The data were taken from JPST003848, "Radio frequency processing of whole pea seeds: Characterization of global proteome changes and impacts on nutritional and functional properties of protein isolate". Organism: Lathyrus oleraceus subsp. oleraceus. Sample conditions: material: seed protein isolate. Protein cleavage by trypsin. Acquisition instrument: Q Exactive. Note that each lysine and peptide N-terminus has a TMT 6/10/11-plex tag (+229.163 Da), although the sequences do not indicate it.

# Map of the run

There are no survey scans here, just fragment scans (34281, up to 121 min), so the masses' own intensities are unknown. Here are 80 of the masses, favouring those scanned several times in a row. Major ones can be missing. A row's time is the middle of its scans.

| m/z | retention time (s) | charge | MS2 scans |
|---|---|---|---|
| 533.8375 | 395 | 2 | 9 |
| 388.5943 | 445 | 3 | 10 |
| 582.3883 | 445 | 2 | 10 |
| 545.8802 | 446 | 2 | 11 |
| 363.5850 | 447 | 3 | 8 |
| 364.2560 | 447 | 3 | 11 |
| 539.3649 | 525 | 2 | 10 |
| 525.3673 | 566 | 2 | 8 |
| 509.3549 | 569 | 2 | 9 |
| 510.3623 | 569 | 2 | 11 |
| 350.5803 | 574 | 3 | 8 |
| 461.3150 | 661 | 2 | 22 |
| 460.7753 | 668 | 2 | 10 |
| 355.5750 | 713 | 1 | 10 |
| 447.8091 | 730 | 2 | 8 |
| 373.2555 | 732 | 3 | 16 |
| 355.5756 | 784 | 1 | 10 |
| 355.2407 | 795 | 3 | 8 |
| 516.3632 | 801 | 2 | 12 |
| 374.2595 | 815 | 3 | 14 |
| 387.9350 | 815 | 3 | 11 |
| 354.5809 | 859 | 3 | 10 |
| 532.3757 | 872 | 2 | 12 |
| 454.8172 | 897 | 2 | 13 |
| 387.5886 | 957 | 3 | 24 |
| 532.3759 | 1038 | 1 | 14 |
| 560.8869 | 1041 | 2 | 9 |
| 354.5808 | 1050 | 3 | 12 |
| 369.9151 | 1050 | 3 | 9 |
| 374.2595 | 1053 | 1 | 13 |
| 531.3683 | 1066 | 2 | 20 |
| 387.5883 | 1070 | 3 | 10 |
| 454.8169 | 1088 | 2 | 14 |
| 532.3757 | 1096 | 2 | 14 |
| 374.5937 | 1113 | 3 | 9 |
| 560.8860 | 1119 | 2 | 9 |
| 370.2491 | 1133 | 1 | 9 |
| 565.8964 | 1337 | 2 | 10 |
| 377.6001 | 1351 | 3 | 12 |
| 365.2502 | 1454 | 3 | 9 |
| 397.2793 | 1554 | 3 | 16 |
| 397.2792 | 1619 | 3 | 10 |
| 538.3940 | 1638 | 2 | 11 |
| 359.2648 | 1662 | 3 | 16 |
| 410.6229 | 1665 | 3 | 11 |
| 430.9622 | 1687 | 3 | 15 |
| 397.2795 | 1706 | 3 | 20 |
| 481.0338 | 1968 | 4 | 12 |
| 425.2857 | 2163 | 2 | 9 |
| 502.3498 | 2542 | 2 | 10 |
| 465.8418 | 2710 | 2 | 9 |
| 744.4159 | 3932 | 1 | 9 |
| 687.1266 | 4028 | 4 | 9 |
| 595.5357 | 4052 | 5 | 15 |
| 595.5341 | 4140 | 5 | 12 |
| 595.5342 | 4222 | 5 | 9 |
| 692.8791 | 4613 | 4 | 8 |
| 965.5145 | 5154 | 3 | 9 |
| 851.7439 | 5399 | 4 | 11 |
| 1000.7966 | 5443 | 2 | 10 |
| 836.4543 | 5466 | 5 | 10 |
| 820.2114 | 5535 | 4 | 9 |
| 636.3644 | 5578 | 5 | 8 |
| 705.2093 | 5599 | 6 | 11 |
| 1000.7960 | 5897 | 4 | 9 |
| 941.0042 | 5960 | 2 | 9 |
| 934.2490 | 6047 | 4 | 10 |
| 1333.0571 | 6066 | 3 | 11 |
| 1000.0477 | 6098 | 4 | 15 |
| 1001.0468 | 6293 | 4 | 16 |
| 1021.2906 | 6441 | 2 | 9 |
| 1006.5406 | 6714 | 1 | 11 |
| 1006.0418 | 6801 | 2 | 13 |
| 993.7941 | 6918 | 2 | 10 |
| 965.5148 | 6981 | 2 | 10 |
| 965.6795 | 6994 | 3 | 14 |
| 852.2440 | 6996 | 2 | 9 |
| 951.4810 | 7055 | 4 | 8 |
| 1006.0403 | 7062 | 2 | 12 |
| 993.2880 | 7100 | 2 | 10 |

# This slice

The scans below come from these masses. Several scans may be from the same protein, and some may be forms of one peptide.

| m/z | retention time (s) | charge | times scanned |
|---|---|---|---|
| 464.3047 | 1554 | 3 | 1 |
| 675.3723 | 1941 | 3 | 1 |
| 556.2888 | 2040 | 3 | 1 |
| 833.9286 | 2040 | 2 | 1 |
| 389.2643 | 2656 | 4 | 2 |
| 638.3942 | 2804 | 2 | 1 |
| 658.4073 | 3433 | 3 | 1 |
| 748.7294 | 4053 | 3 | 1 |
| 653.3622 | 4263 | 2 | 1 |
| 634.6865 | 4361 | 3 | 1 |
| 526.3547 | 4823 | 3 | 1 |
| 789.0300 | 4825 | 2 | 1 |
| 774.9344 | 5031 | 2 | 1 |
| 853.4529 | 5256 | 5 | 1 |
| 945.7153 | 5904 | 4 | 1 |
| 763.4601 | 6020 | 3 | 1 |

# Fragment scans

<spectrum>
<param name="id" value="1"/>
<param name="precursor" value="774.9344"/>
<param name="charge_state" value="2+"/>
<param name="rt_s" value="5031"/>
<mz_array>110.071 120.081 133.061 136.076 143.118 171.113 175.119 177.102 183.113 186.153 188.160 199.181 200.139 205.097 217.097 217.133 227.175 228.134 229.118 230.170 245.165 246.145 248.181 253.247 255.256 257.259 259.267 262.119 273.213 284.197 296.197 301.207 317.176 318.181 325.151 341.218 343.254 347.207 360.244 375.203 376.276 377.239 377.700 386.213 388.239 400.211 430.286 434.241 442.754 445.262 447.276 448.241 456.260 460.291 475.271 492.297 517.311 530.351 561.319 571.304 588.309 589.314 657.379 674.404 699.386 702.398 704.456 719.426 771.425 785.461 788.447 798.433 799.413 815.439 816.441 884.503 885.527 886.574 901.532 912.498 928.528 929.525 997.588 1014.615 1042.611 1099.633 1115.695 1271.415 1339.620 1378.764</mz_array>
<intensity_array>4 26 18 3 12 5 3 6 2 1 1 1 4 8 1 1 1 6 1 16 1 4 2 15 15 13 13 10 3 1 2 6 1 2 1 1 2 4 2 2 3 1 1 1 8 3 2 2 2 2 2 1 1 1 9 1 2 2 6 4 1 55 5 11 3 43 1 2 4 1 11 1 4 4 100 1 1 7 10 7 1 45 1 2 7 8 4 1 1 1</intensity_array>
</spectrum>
Hits:
1. ASSNLNLLGFGIN [0.99]
Protein: Cupin type-1 domain-containing protein (KIW84_050650, A0A9D5AEW2) (or a close relative)
Ion assignments: 120.081 is Imm-F; 133.061 is y1; 143.118 is int(LG-28); 171.113 is int(LG); 177.102 is int(GF-28); 199.181 is int(LL-28); 205.097 is int(GF); 227.175 is int(LL); 228.134 is y2-18; 229.118 is y2-17; 230.170 is cleaved tag; 246.145 is y2; 262.119 is int(GFG); 273.213 is a1; 284.197 is int(LLG); 301.207 is b1; 318.181 is int(LGF); 341.218 is int(LNL); 360.244 is a2; 375.203 is int(LGFG); 388.239 is b2; 447.276 is a3; 475.271 is b3; 561.319 is a4; 571.304 is b4-18; 589.314 is b4; 674.404 is a5; 702.398 is b5; 788.447 is a6; 798.433 is b6-18; 799.413 is b6-17; 816.441 is b6; 901.532 is a7; 912.498 is b7-17; 929.525 is b7; 1014.615 is a8; 1042.611 is b8; 1099.633 is b9

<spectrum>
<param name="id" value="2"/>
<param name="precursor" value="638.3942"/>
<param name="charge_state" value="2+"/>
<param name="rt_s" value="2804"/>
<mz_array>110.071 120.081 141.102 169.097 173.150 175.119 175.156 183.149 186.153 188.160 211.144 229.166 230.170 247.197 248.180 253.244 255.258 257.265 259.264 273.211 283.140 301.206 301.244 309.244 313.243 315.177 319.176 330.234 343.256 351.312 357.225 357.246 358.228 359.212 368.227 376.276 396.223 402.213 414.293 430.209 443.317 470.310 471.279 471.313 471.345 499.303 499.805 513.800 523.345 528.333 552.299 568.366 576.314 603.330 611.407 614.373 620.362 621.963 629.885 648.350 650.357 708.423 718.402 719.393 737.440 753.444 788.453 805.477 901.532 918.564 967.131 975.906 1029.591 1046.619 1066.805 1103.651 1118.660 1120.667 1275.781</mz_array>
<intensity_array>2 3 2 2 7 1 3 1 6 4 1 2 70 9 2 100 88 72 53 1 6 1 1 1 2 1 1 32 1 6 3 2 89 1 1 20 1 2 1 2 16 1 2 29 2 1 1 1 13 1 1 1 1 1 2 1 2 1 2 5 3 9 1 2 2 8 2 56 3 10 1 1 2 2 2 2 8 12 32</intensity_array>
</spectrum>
Hits:
1. QLPANFK [0.95]
Protein: Histone H1 (P08283)
Ion assignments: 120.081 is Imm-F; 230.170 is cleaved tag; 283.140 is int(PAN); 330.234 is a1; 358.228 is b1; 376.276 is y1; 396.223 is int(LPAN); 430.209 is int(PANF); 443.317 is a2; 471.313 is b2; 523.345 is y2; 568.366 is b3; 620.362 is y3-17; 629.885 is parent-17(2+); 708.423 is y4; 753.444 is b5; 788.453 is y5-17; 805.477 is y5; 901.532 is y6-17; 918.564 is y6; 1275.781 is parent

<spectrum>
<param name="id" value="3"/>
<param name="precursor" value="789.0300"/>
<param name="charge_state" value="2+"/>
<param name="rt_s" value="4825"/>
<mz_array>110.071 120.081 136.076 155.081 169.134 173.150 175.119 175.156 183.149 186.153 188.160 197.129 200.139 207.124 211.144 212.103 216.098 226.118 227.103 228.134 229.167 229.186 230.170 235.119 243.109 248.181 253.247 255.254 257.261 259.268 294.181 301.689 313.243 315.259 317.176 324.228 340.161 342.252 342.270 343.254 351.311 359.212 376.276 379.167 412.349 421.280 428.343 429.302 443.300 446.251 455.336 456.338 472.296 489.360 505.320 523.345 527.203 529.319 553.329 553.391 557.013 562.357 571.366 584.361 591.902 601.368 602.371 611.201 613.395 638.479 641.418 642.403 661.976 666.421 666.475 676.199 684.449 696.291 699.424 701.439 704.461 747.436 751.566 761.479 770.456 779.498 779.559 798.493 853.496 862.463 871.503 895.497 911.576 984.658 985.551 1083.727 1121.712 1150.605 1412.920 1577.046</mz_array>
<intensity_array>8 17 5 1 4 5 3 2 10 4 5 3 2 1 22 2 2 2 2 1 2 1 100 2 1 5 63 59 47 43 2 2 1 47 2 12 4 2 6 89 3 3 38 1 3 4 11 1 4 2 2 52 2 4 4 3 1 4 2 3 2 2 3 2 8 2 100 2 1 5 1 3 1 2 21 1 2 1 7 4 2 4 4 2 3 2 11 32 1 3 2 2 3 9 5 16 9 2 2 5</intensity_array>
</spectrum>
Hits:
1. IIPLLPVPEK [0.99]
Protein: ATP-dependent Clp protease proteolytic subunit (KIW84_024125, A0A9D4YKP0)
Ion assignments: 169.134 is int(PV-28); 183.149 is int(IP-28); 197.129 is int(PV); 211.144 is int(IP); 227.103 is int(PE); 230.170 is cleaved tag; 294.181 is int(PVP); 315.259 is a1; 324.228 is int(IPL); 343.254 is b1; 376.276 is y1; 421.280 is int(PLLP); 428.343 is a2; 456.338 is b2; 505.320 is y2; 553.391 is b3; 584.361 is y3-18; 602.371 is y3; 638.479 is a4; 666.475 is b4; 701.439 is y4; 751.566 is a5; 779.559 is b5; 798.493 is y5; 911.576 is y6; 1121.712 is y8; 1577.046 is parent
Further peaks fit a co-eluting peptide: EIGLGATNIGSFINGQWK, charge 3, m/z 788.44; its peaks: 472.296 is b2; 529.319 is b3; 562.357 is y2; 642.403 is b4; 699.424 is b5; 747.436 is y4; 770.456 is b6; 871.503 is b7; 985.551 is b8

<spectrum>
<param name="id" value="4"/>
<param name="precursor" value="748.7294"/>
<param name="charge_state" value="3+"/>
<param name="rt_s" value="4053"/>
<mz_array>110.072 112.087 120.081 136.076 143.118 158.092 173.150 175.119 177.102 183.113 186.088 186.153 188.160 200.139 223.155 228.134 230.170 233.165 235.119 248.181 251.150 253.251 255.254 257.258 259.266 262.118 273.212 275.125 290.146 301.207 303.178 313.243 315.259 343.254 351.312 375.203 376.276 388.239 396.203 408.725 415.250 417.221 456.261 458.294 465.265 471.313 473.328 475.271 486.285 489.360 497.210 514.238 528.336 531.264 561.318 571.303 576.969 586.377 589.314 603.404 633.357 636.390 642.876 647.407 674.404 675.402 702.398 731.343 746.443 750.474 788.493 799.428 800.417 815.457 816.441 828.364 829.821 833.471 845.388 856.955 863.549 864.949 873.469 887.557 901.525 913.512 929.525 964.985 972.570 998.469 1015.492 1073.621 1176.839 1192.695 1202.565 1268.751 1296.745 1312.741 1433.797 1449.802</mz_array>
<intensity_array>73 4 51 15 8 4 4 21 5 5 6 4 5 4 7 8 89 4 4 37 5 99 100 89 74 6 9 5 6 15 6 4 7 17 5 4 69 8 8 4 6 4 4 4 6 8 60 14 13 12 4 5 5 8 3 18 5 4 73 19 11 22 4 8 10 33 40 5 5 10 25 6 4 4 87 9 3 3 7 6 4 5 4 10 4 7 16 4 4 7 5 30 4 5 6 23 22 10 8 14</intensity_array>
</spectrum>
Hits: no confident match

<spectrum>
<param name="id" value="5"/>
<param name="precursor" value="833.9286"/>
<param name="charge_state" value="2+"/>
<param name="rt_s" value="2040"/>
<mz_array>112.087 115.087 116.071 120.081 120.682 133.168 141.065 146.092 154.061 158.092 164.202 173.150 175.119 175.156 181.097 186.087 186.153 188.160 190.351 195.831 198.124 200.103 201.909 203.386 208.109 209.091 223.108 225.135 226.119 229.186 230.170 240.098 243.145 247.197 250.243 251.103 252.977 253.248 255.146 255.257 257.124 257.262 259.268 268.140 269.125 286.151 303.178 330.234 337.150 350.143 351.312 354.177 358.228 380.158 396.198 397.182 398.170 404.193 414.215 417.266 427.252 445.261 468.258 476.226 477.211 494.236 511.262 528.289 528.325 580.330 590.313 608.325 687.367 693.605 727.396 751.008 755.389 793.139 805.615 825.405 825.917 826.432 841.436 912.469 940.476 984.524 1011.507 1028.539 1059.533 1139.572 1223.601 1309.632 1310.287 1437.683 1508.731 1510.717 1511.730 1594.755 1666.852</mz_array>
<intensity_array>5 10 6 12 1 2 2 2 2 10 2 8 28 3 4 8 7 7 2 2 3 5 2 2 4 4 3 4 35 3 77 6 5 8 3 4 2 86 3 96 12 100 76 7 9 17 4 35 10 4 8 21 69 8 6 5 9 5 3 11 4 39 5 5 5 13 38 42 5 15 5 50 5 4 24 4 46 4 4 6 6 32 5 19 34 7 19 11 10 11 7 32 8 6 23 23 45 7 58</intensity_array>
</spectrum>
Hits:
1. QSYFANAQPQQR [0.99]
Protein: Cupin type-1 domain-containing protein (KIW84_050650, A0A9D5AEW2)
Ion assignments: 112.087 is Imm-R-17; 120.081 is Imm-F; 158.092 is y1-17; 175.119 is y1; 230.170 is cleaved tag; 257.124 is int(ANA); 286.151 is y2-17; 303.178 is y2; 330.234 is a1; 354.177 is int(QPQ); 358.228 is b1; 380.158 is int(SYF-18); 398.170 is int(SYF); 404.193 is int(FANA); 414.215 is y3-17; 417.266 is a2; 427.252 is b2-18; 445.261 is b2; 511.262 is y4-17; 528.289 is y4; 580.330 is a3; 590.313 is b3-18; 608.325 is b3; 727.396 is a4; 755.389 is b4; 826.432 is b5; 841.436 is y7; 912.469 is y8; 940.476 is b6; 1011.507 is b7; 1059.533 is y9; 1139.572 is b8; 1309.632 is y11; 1666.852 is parent

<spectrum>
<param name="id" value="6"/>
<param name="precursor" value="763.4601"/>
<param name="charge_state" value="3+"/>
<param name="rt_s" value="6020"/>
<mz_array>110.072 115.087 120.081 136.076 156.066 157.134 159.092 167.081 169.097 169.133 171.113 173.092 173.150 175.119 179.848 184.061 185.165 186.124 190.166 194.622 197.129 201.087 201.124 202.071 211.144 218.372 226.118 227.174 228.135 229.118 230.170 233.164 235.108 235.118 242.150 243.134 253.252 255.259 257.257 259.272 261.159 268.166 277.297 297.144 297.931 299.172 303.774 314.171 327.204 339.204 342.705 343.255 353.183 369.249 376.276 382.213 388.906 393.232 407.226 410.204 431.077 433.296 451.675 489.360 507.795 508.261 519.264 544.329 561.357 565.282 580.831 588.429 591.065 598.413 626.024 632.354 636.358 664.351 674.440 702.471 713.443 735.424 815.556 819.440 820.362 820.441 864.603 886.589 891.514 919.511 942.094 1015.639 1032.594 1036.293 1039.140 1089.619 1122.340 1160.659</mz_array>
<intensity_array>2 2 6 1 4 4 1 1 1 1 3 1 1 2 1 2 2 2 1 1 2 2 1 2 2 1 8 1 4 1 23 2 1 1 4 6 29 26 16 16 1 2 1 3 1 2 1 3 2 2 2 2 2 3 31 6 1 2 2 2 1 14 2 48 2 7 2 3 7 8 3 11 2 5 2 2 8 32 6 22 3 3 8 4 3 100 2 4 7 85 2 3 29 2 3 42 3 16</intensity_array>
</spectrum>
Hits:
1. YDGVVGVLGAIEAINVLK [0.99]
Protein: Ureidoglycolate hydrolase (KIW84_063668, A0A9D5A541)
Ion assignments: 136.076 is Imm-Y; 171.113 is int(LG); 173.092 is int(EA-28); 201.087 is int(EA); 228.135 is int(IN); 230.170 is cleaved tag; 242.150 is int(LGA); 243.134 is int(IE); 299.172 is int(AIN); 314.171 is int(AIE); 327.204 is int(INV); 369.249 is int(VGVL); 376.276 is y1; 393.232 is b1; 489.360 is y2; 508.261 is b2; 565.282 is b3; 588.429 is y3; 636.358 is a4; 664.351 is b4; 702.471 is y4; 815.556 is y5; 820.441 is b6; 886.589 is y6; 891.514 is a7; 919.511 is b7; 1015.639 is y7; 1032.594 is b8; 1089.619 is b9; 1160.659 is b10

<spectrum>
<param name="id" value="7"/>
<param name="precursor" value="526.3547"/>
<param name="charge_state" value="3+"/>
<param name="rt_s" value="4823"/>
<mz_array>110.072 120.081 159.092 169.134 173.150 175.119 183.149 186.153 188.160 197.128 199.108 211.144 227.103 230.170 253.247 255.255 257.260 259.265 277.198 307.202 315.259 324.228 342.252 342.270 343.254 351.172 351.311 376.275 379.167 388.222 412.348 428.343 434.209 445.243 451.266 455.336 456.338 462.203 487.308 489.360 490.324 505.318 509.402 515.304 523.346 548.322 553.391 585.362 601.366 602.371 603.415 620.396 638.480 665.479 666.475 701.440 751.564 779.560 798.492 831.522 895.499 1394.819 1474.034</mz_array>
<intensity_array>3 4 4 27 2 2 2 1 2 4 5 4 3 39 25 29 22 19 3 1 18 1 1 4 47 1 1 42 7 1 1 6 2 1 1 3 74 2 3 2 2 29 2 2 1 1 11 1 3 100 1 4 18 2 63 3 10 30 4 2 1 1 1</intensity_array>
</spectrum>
Same neutral mass as scan 3, in a different charge state and at about the same time. The peaks in common include scan 3's b3, b4, b5, y1, y2, y3, y4 and y5.
Hits:
1. IIPLLPVPEK [0.99]
Protein: ATP-dependent Clp protease proteolytic subunit (KIW84_024125, A0A9D4YKP0)
Ion assignments: 169.134 is int(PV-28); 183.149 is int(IP-28); 197.128 is int(PV); 199.108 is int(PE-28); 211.144 is int(IP); 227.103 is int(PE); 230.170 is cleaved tag; 315.259 is a1; 324.228 is int(IPL); 343.254 is b1; 376.275 is y1; 428.343 is a2; 456.338 is b2; 487.308 is y2-18; 505.318 is y2; 553.391 is b3; 602.371 is y3; 638.480 is a4; 666.475 is b4; 701.440 is y4; 751.564 is a5; 779.560 is b5; 798.492 is y5

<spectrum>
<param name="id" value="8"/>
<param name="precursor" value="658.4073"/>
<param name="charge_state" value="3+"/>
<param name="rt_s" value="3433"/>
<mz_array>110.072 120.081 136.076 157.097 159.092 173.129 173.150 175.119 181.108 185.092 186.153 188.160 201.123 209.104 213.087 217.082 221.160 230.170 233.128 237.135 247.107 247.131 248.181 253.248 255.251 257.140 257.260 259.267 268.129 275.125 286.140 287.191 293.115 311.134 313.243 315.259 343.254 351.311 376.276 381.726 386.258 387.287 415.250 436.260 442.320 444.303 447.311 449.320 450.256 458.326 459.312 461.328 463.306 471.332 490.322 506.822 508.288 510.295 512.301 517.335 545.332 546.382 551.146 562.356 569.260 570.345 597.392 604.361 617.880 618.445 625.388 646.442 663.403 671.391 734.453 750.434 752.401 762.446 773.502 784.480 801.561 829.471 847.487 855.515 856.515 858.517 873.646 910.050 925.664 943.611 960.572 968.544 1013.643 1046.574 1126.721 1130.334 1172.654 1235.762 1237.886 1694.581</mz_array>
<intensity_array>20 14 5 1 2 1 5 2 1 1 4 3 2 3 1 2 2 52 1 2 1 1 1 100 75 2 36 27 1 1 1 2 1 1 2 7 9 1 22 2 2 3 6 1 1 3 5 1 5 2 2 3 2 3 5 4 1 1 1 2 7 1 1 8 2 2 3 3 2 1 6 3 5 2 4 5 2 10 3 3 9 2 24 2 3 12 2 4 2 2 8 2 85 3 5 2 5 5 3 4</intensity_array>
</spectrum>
Hits:
1. LTKPDIPSTWK [0.99]
Protein: NADP-dependent oxidoreductase domain-containing protein (KIW84_076556, A0A9D5A1C6)
Ion assignments: 159.092 is Imm-W; 230.170 is cleaved tag; 268.129 is int(PST-18); 286.140 is int(PST); 315.259 is a1; 343.254 is b1; 376.276 is y1; 444.303 is b2; 545.332 is y2-17; 562.356 is y2; 570.345 is int(KPD); 663.403 is y3; 671.391 is int(TKPD); 750.434 is y4; 801.561 is b3; 829.471 is y5-18; 847.487 is y5; 960.572 is y6; 1013.643 is b5; 1126.721 is b6; 1172.654 is y8

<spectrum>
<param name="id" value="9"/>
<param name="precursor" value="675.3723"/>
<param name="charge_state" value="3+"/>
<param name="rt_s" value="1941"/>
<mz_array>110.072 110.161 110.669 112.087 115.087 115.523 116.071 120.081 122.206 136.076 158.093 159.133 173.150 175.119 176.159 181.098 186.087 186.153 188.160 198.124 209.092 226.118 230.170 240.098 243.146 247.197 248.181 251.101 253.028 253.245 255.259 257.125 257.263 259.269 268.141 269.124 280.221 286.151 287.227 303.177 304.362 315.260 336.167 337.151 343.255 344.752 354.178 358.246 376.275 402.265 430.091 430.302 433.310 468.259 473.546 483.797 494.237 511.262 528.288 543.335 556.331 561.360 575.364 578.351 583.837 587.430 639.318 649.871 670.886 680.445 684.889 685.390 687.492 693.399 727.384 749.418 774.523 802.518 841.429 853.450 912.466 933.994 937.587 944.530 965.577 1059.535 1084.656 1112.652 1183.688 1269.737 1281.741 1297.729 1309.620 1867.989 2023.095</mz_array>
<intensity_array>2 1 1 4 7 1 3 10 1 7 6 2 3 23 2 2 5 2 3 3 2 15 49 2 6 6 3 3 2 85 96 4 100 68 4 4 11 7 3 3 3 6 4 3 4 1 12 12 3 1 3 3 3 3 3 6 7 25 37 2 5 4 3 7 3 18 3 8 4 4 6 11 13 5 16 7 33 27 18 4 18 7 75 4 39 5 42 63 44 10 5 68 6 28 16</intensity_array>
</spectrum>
Compared with scan 5, this peptide measures about 357.25 Da heavier. The peaks in common include that scan's y1, y2, y4, y7, y8, y9 and y11. Shifted by that mass: scan 5's b2 to 802.518 (b3 here), b3 to 965.577 (b4 here), b4 to 1112.652 (b5 here), b5 to 1183.688 (b6 here), b6 to 1297.729 (b7 here).
Hits:
1. KQSYFANAQPQQR [0.99]
Protein: Cupin type-1 domain-containing protein (KIW84_050650, A0A9D5AEW2)
Ion assignments: 112.087 is Imm-R-17; 120.081 is Imm-F; 136.076 is Imm-Y; 158.093 is y1-17; 175.119 is y1; 230.170 is cleaved tag; 257.125 is int(ANA); 286.151 is y2-17; 303.177 is y2; 354.178 is int(QPQ); 358.246 is b2(2+); 511.262 is y4-17; 528.288 is y4; 583.837 is b6-17(2+); 587.430 is b1; 639.318 is y5-17; 684.889 is b8(2+); 687.492 is a2; 727.384 is y6; 774.523 is a3; 802.518 is b3; 841.429 is y7; 912.466 is y8; 937.587 is a4; 965.577 is b4; 1059.535 is y9; 1084.656 is a5; 1112.652 is b5; 1183.688 is b6; 1269.737 is a7; 1297.729 is b7; 1309.620 is y11

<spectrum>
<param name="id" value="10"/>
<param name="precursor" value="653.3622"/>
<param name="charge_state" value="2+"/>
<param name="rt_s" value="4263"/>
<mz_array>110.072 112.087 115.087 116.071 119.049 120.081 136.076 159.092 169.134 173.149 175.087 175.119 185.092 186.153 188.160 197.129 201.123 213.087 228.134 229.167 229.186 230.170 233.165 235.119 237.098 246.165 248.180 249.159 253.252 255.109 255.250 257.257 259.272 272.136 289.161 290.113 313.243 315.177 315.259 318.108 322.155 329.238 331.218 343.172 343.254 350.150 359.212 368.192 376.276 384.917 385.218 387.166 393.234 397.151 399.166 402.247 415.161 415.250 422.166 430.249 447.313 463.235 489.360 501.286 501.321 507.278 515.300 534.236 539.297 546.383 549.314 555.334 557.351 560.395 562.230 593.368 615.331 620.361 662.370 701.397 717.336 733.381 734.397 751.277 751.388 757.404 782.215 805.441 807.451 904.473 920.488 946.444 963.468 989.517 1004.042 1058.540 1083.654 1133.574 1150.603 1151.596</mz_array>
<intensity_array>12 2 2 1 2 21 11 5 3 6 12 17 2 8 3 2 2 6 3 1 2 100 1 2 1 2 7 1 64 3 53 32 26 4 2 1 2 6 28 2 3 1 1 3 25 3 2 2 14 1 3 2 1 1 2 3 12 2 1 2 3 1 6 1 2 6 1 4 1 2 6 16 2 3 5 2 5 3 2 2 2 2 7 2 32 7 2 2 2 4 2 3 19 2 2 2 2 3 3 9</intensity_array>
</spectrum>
Hits:
1. IPDW(ox)FLNR [0.90]
Protein: Ribosomal 40S subunit protein S18A (KIW84_012655, A0A9D5GWX8)
Ion assignments: 112.087 is Imm-R-17; 120.081 is Imm-F; 159.092 is Imm-W; 175.119 is y1; 230.170 is cleaved tag; 272.136 is y2-17; 289.161 is y2; 315.259 is a1; 343.254 is b1; 385.218 is y3-17; 402.247 is y3; 415.161 is int(PDW(ox)); 463.235 is int(W(ox)FL); 549.314 is y4; 555.334 is b3; 562.230 is int(PDW(ox)F); 751.388 is y5; 757.404 is b4; 904.473 is b5; 946.444 is y7-17; 963.468 is y7

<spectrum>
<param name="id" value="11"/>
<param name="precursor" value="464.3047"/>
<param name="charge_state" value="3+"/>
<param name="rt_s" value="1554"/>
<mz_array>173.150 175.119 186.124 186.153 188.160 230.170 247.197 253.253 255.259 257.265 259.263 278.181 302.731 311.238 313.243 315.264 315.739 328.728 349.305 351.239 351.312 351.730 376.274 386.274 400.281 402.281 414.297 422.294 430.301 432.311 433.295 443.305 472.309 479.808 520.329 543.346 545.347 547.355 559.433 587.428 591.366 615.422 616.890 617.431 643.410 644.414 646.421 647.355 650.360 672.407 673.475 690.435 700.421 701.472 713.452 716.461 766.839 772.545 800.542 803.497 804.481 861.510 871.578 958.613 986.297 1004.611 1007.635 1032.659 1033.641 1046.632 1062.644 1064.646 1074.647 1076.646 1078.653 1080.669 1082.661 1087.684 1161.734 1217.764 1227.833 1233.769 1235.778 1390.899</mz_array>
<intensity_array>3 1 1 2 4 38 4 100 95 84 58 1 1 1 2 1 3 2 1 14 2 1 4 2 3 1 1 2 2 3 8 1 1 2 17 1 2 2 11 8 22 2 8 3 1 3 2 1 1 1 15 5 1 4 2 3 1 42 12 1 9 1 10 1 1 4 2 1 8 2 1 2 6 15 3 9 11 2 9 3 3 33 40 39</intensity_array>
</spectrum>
Hits:
1. KNVASGK [0.99]
Protein: Histone H1 (P08283)
Ion assignments: 230.170 is cleaved tag; 351.239 is b2(2+); 376.274 is y1; 433.295 is y2; 479.808 is b5(2+); 520.329 is y3; 559.433 is a1; 587.428 is b1; 591.366 is y4; 673.475 is a2; 690.435 is y5; 701.472 is b2; 772.545 is a3; 800.542 is b3; 804.481 is y6; 871.578 is b4; 958.613 is b5; 1390.899 is parent

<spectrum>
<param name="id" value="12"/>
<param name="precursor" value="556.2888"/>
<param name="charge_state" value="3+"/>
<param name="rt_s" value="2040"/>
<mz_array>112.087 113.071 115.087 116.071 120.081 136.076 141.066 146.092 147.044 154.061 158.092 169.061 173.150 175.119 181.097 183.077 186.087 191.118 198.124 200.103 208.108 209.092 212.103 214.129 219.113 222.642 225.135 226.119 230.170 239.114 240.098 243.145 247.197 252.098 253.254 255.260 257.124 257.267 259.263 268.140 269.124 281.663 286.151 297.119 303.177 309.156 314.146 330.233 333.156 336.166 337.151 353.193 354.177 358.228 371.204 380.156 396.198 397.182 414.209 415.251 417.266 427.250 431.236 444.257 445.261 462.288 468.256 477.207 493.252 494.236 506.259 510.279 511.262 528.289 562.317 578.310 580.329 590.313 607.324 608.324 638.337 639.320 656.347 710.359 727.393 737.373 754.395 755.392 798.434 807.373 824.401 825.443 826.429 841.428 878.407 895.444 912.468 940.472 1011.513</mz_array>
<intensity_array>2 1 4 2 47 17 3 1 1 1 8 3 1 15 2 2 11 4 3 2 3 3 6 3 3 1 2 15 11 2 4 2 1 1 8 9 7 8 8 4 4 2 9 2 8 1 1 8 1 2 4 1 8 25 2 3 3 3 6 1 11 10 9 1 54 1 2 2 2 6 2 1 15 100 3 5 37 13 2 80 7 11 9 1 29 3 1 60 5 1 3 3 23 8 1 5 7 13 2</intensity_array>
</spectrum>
Same neutral mass as scan 5, in a different charge state and at about the same time. Recurring here: scan 5's b5, b6, b7, y1, y2, y4, y7 and y8.
Hits:
1. QSYFANAQPQQR [0.99]
Protein: Cupin type-1 domain-containing protein (KIW84_050650, A0A9D5AEW2)
Ion assignments: 112.087 is Imm-R-17; 120.081 is Imm-F; 136.076 is Imm-Y; 158.092 is y1-17; 175.119 is y1; 186.087 is int(AN); 191.118 is int(FA-28); 198.124 is int(QP-28); 200.103 is int(AQ); 219.113 is int(FA); 226.119 is int(QP); 230.170 is cleaved tag; 257.124 is int(QQ); 286.151 is y2-17; 303.177 is y2; 314.146 is int(NAQ); 330.233 is a1; 333.156 is int(FAN); 354.177 is int(QPQ); 358.228 is b1; 414.209 is y3-17; 417.266 is a2; 427.250 is b2-18; 431.236 is y3; 445.261 is b2; 510.279 is y4-18; 511.262 is y4-17; 528.289 is y4; 580.329 is a3; 590.313 is b3-18; 608.324 is b3; 639.320 is y5-17; 656.347 is y5; 710.359 is y6-17; 727.393 is a4; 755.392 is b4; 798.434 is a5; 824.401 is y7-17; 826.429 is b5; 841.428 is y7; 895.444 is y8-17; 912.468 is y8; 940.472 is b6; 1011.513 is b7

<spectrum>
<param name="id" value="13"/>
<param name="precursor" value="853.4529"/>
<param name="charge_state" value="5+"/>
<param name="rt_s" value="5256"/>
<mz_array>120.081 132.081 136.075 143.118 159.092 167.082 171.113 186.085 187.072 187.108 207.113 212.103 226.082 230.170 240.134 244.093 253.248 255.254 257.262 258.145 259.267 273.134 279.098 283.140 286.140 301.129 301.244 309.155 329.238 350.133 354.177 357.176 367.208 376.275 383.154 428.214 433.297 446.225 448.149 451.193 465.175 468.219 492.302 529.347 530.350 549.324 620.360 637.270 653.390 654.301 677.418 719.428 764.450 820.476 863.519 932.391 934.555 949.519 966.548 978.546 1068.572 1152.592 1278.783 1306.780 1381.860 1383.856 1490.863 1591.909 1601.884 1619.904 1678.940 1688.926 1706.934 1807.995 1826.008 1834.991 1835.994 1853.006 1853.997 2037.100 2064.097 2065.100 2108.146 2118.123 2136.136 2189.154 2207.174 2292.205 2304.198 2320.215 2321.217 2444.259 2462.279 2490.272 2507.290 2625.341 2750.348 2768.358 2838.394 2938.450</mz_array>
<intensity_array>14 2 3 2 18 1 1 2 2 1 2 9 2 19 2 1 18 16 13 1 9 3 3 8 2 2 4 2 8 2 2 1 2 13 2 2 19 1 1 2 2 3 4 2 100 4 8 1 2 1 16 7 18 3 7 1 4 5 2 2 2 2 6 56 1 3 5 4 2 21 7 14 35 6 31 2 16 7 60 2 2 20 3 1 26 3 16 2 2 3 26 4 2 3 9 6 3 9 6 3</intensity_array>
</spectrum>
Hits: no peptide assigned

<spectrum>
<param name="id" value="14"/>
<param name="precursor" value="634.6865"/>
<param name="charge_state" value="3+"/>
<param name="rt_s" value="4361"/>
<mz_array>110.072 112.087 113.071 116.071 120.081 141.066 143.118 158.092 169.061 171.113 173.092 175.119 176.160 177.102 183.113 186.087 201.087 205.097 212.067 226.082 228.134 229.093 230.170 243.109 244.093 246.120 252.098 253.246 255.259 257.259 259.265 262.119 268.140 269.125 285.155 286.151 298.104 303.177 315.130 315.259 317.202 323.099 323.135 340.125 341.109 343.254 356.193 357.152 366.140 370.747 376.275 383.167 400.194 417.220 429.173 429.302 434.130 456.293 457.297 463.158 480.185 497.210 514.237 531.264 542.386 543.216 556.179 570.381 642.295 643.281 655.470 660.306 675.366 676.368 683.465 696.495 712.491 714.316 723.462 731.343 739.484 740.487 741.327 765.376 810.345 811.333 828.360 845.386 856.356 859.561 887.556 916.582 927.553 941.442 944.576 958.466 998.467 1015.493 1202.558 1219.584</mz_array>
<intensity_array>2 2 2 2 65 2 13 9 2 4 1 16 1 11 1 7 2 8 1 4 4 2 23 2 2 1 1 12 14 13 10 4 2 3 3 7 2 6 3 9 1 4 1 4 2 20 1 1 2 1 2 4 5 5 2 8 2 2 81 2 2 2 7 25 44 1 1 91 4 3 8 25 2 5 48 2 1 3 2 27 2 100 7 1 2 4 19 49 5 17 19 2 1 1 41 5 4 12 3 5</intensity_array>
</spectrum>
Hits:
1. LNLLGFGINAENNQR [0.99]
Protein: Cupin type-1 domain-containing protein (KIW84_050650, A0A9D5AEW2)
Ion assignments: 112.087 is Imm-R-17; 120.081 is Imm-F; 143.118 is int(LG-28); 158.092 is y1-17; 171.113 is int(LG); 173.092 is int(AE-28); 175.119 is y1; 177.102 is int(GF-28); 186.087 is int(NA); 201.087 is int(AE); 205.097 is int(GF); 226.082 is int(EN-18); 228.134 is int(NL); 229.093 is int(NN); 230.170 is cleaved tag; 243.109 is int(NQ); 244.093 is int(EN); 262.119 is int(GFG); 285.155 is int(GIN); 286.151 is y2-17; 303.177 is y2; 315.130 is int(NAE); 315.259 is a1; 343.254 is b1; 356.193 is int(GINA); 357.152 is int(NNQ); 400.194 is y3-17; 417.220 is y3; 429.173 is int(NAEN); 429.302 is a2; 457.297 is b2; 514.237 is y4-17; 531.264 is y4; 542.386 is a3; 570.381 is b3; 642.295 is y5-18; 643.281 is y5-17; 655.470 is a4; 660.306 is y5; 683.465 is b4; 712.491 is a5; 714.316 is y6-17; 723.462 is b5-17; 731.343 is y6; 740.487 is b5; 828.360 is y7-17; 845.386 is y7; 859.561 is a6; 887.556 is b6; 916.582 is a7; 927.553 is b7-17; 941.442 is y8-17; 944.576 is b7; 958.466 is y8; 998.467 is y9-17; 1015.493 is y9; 1202.558 is y11-17; 1219.584 is y11

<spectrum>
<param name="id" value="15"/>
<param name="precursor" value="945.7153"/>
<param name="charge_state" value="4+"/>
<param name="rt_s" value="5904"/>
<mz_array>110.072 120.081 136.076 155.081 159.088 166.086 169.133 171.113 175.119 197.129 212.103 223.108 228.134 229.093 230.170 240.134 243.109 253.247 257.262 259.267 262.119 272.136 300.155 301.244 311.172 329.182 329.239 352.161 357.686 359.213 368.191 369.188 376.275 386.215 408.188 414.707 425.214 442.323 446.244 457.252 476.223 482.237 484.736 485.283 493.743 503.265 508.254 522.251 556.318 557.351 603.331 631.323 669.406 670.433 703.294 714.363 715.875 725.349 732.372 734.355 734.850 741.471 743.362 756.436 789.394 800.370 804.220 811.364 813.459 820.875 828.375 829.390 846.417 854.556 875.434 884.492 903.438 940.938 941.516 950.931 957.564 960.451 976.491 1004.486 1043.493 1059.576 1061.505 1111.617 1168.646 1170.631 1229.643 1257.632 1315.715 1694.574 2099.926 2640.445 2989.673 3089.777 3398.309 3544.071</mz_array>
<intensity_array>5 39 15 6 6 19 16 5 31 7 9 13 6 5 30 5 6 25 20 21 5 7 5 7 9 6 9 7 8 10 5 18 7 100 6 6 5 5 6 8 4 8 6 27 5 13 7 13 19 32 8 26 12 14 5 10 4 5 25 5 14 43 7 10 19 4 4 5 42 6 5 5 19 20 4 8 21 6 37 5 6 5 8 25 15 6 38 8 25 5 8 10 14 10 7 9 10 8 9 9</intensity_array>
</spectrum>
Hits:
1. ESGQTGGGTGPVNNMGLEMLSSMFGGLGAGSLAVPNR [0.99]
Protein: Uncharacterized protein (KIW84_043158, A0A9D4XEX7)
Ion assignments: 120.081 is Imm-F; 155.081 is int(GP); 169.133 is int(PV-28); 171.113 is int(GL); 175.119 is y1; 197.129 is int(PV); 212.103 is int(PN); 228.134 is int(GGL); 229.093 is int(NN); 230.170 is cleaved tag; 262.119 is int(FGG); 272.136 is y2-17; 300.155 is int(GLE); 311.172 is int(PVN); 329.182 is int(AGSL); 359.213 is b1; 368.191 is int(GPVN); 369.188 is y3-17; 386.215 is y3; 425.214 is int(PVNN); 446.244 is b2; 485.283 is y4; 503.265 is b3; 556.318 is y5; 603.331 is a4; 631.323 is b4; 669.406 is y6; 714.363 is b5-18; 732.372 is b5; 756.436 is y7; 789.394 is b6; 813.459 is y8; 829.390 is b7-17; 846.417 is b7; 884.492 is y9; 903.438 is b8; 941.516 is y10; 976.491 is a9; 1004.486 is b9; 1043.493 is b10-18; 1061.505 is b10; 1111.617 is y12; 1168.646 is y13; 1257.632 is b12; 1315.715 is y14

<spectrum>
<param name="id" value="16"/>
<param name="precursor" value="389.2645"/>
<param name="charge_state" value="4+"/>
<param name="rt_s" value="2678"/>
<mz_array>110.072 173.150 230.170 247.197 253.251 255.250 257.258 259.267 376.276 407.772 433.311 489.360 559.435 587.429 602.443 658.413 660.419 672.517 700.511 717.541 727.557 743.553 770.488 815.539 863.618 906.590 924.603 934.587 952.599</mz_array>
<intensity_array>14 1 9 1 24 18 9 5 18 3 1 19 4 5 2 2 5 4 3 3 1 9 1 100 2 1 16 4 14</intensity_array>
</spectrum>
Hits:
1. KIDHLLK [0.95]
Protein: NAD-dependent epimerase/dehydratase domain-containing protein (KIW84_010005, A0A9D5B967)
Ion assignments: 110.072 is Imm-H; 230.170 is cleaved tag; 376.276 is y1; 489.360 is y2; 559.435 is a1; 587.429 is b1; 602.443 is y3; 672.517 is a2; 700.511 is b2; 815.539 is b3; 924.603 is a4; 934.587 is b4-18; 952.599 is b4

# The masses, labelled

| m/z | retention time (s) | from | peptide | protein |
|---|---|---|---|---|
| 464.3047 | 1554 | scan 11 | KNVASGK | Histone H1 (P08283) |
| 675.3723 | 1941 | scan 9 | KQSYFANAQPQQR | Cupin type-1 domain-containing protein (A0A9D5AEW2) |
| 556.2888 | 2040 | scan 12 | QSYFANAQPQQR | Cupin type-1 domain-containing protein (A0A9D5AEW2) |
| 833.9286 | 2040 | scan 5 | QSYFANAQPQQR | Cupin type-1 domain-containing protein (A0A9D5AEW2) |
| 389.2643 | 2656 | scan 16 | KIDHLLK | NAD-dependent epimerase/dehydratase domain-containing protein (A0A9D5B967) |
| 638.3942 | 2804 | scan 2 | QLPANFK | Histone H1 (P08283) |
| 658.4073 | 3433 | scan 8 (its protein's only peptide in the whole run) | LTKPDIPSTWK | NADP-dependent oxidoreductase domain-containing protein (A0A9D5A1C6) (rests on one peptide) |
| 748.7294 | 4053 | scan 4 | unknown | - |
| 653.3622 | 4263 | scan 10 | IPDW(ox)FLNR | Ribosomal 40S subunit protein S18A (A0A9D5GWX8) |
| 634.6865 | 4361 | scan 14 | LNLLGFGINAENNQR | Cupin type-1 domain-containing protein (A0A9D5AEW2) |
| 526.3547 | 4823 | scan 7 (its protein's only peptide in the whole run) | IIPLLPVPEK | ATP-dependent Clp protease proteolytic subunit (A0A9D4YKP0) (rests on one peptide) |
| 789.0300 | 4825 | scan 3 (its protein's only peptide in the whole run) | IIPLLPVPEK | ATP-dependent Clp protease proteolytic subunit (A0A9D4YKP0) (rests on one peptide) |
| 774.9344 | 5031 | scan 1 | ASSNLNLLGFGIN | Cupin type-1 domain-containing protein (A0A9D5AEW2) (or a close relative) |
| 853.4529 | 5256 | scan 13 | unknown | - |
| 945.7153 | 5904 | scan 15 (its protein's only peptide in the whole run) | ESGQTGGGTGPVNNMGLEMLSSMFGGLGAGSLAVPNR | Uncharacterized protein (A0A9D4XEX7) (rests on one peptide) |
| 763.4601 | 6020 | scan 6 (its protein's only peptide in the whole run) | YDGVVGVLGAIEAINVLK | Ureidoglycolate hydrolase (A0A9D5A541) (rests on one peptide) |

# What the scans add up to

- Scans 1, 5, 9, 12 and 14: 4 peptides of Cupin type-1 domain-containing protein (KIW84_050650, A0A9D5AEW2). These scans cover residues 377-395 and 433-445 of its 463 residues. 1 of the peptides could also come from a close relative.
- Scans 2 and 11: 2 peptides of Histone H1 (P08283). These scans cover residues 97-103 and 112-118 of its 265 residues.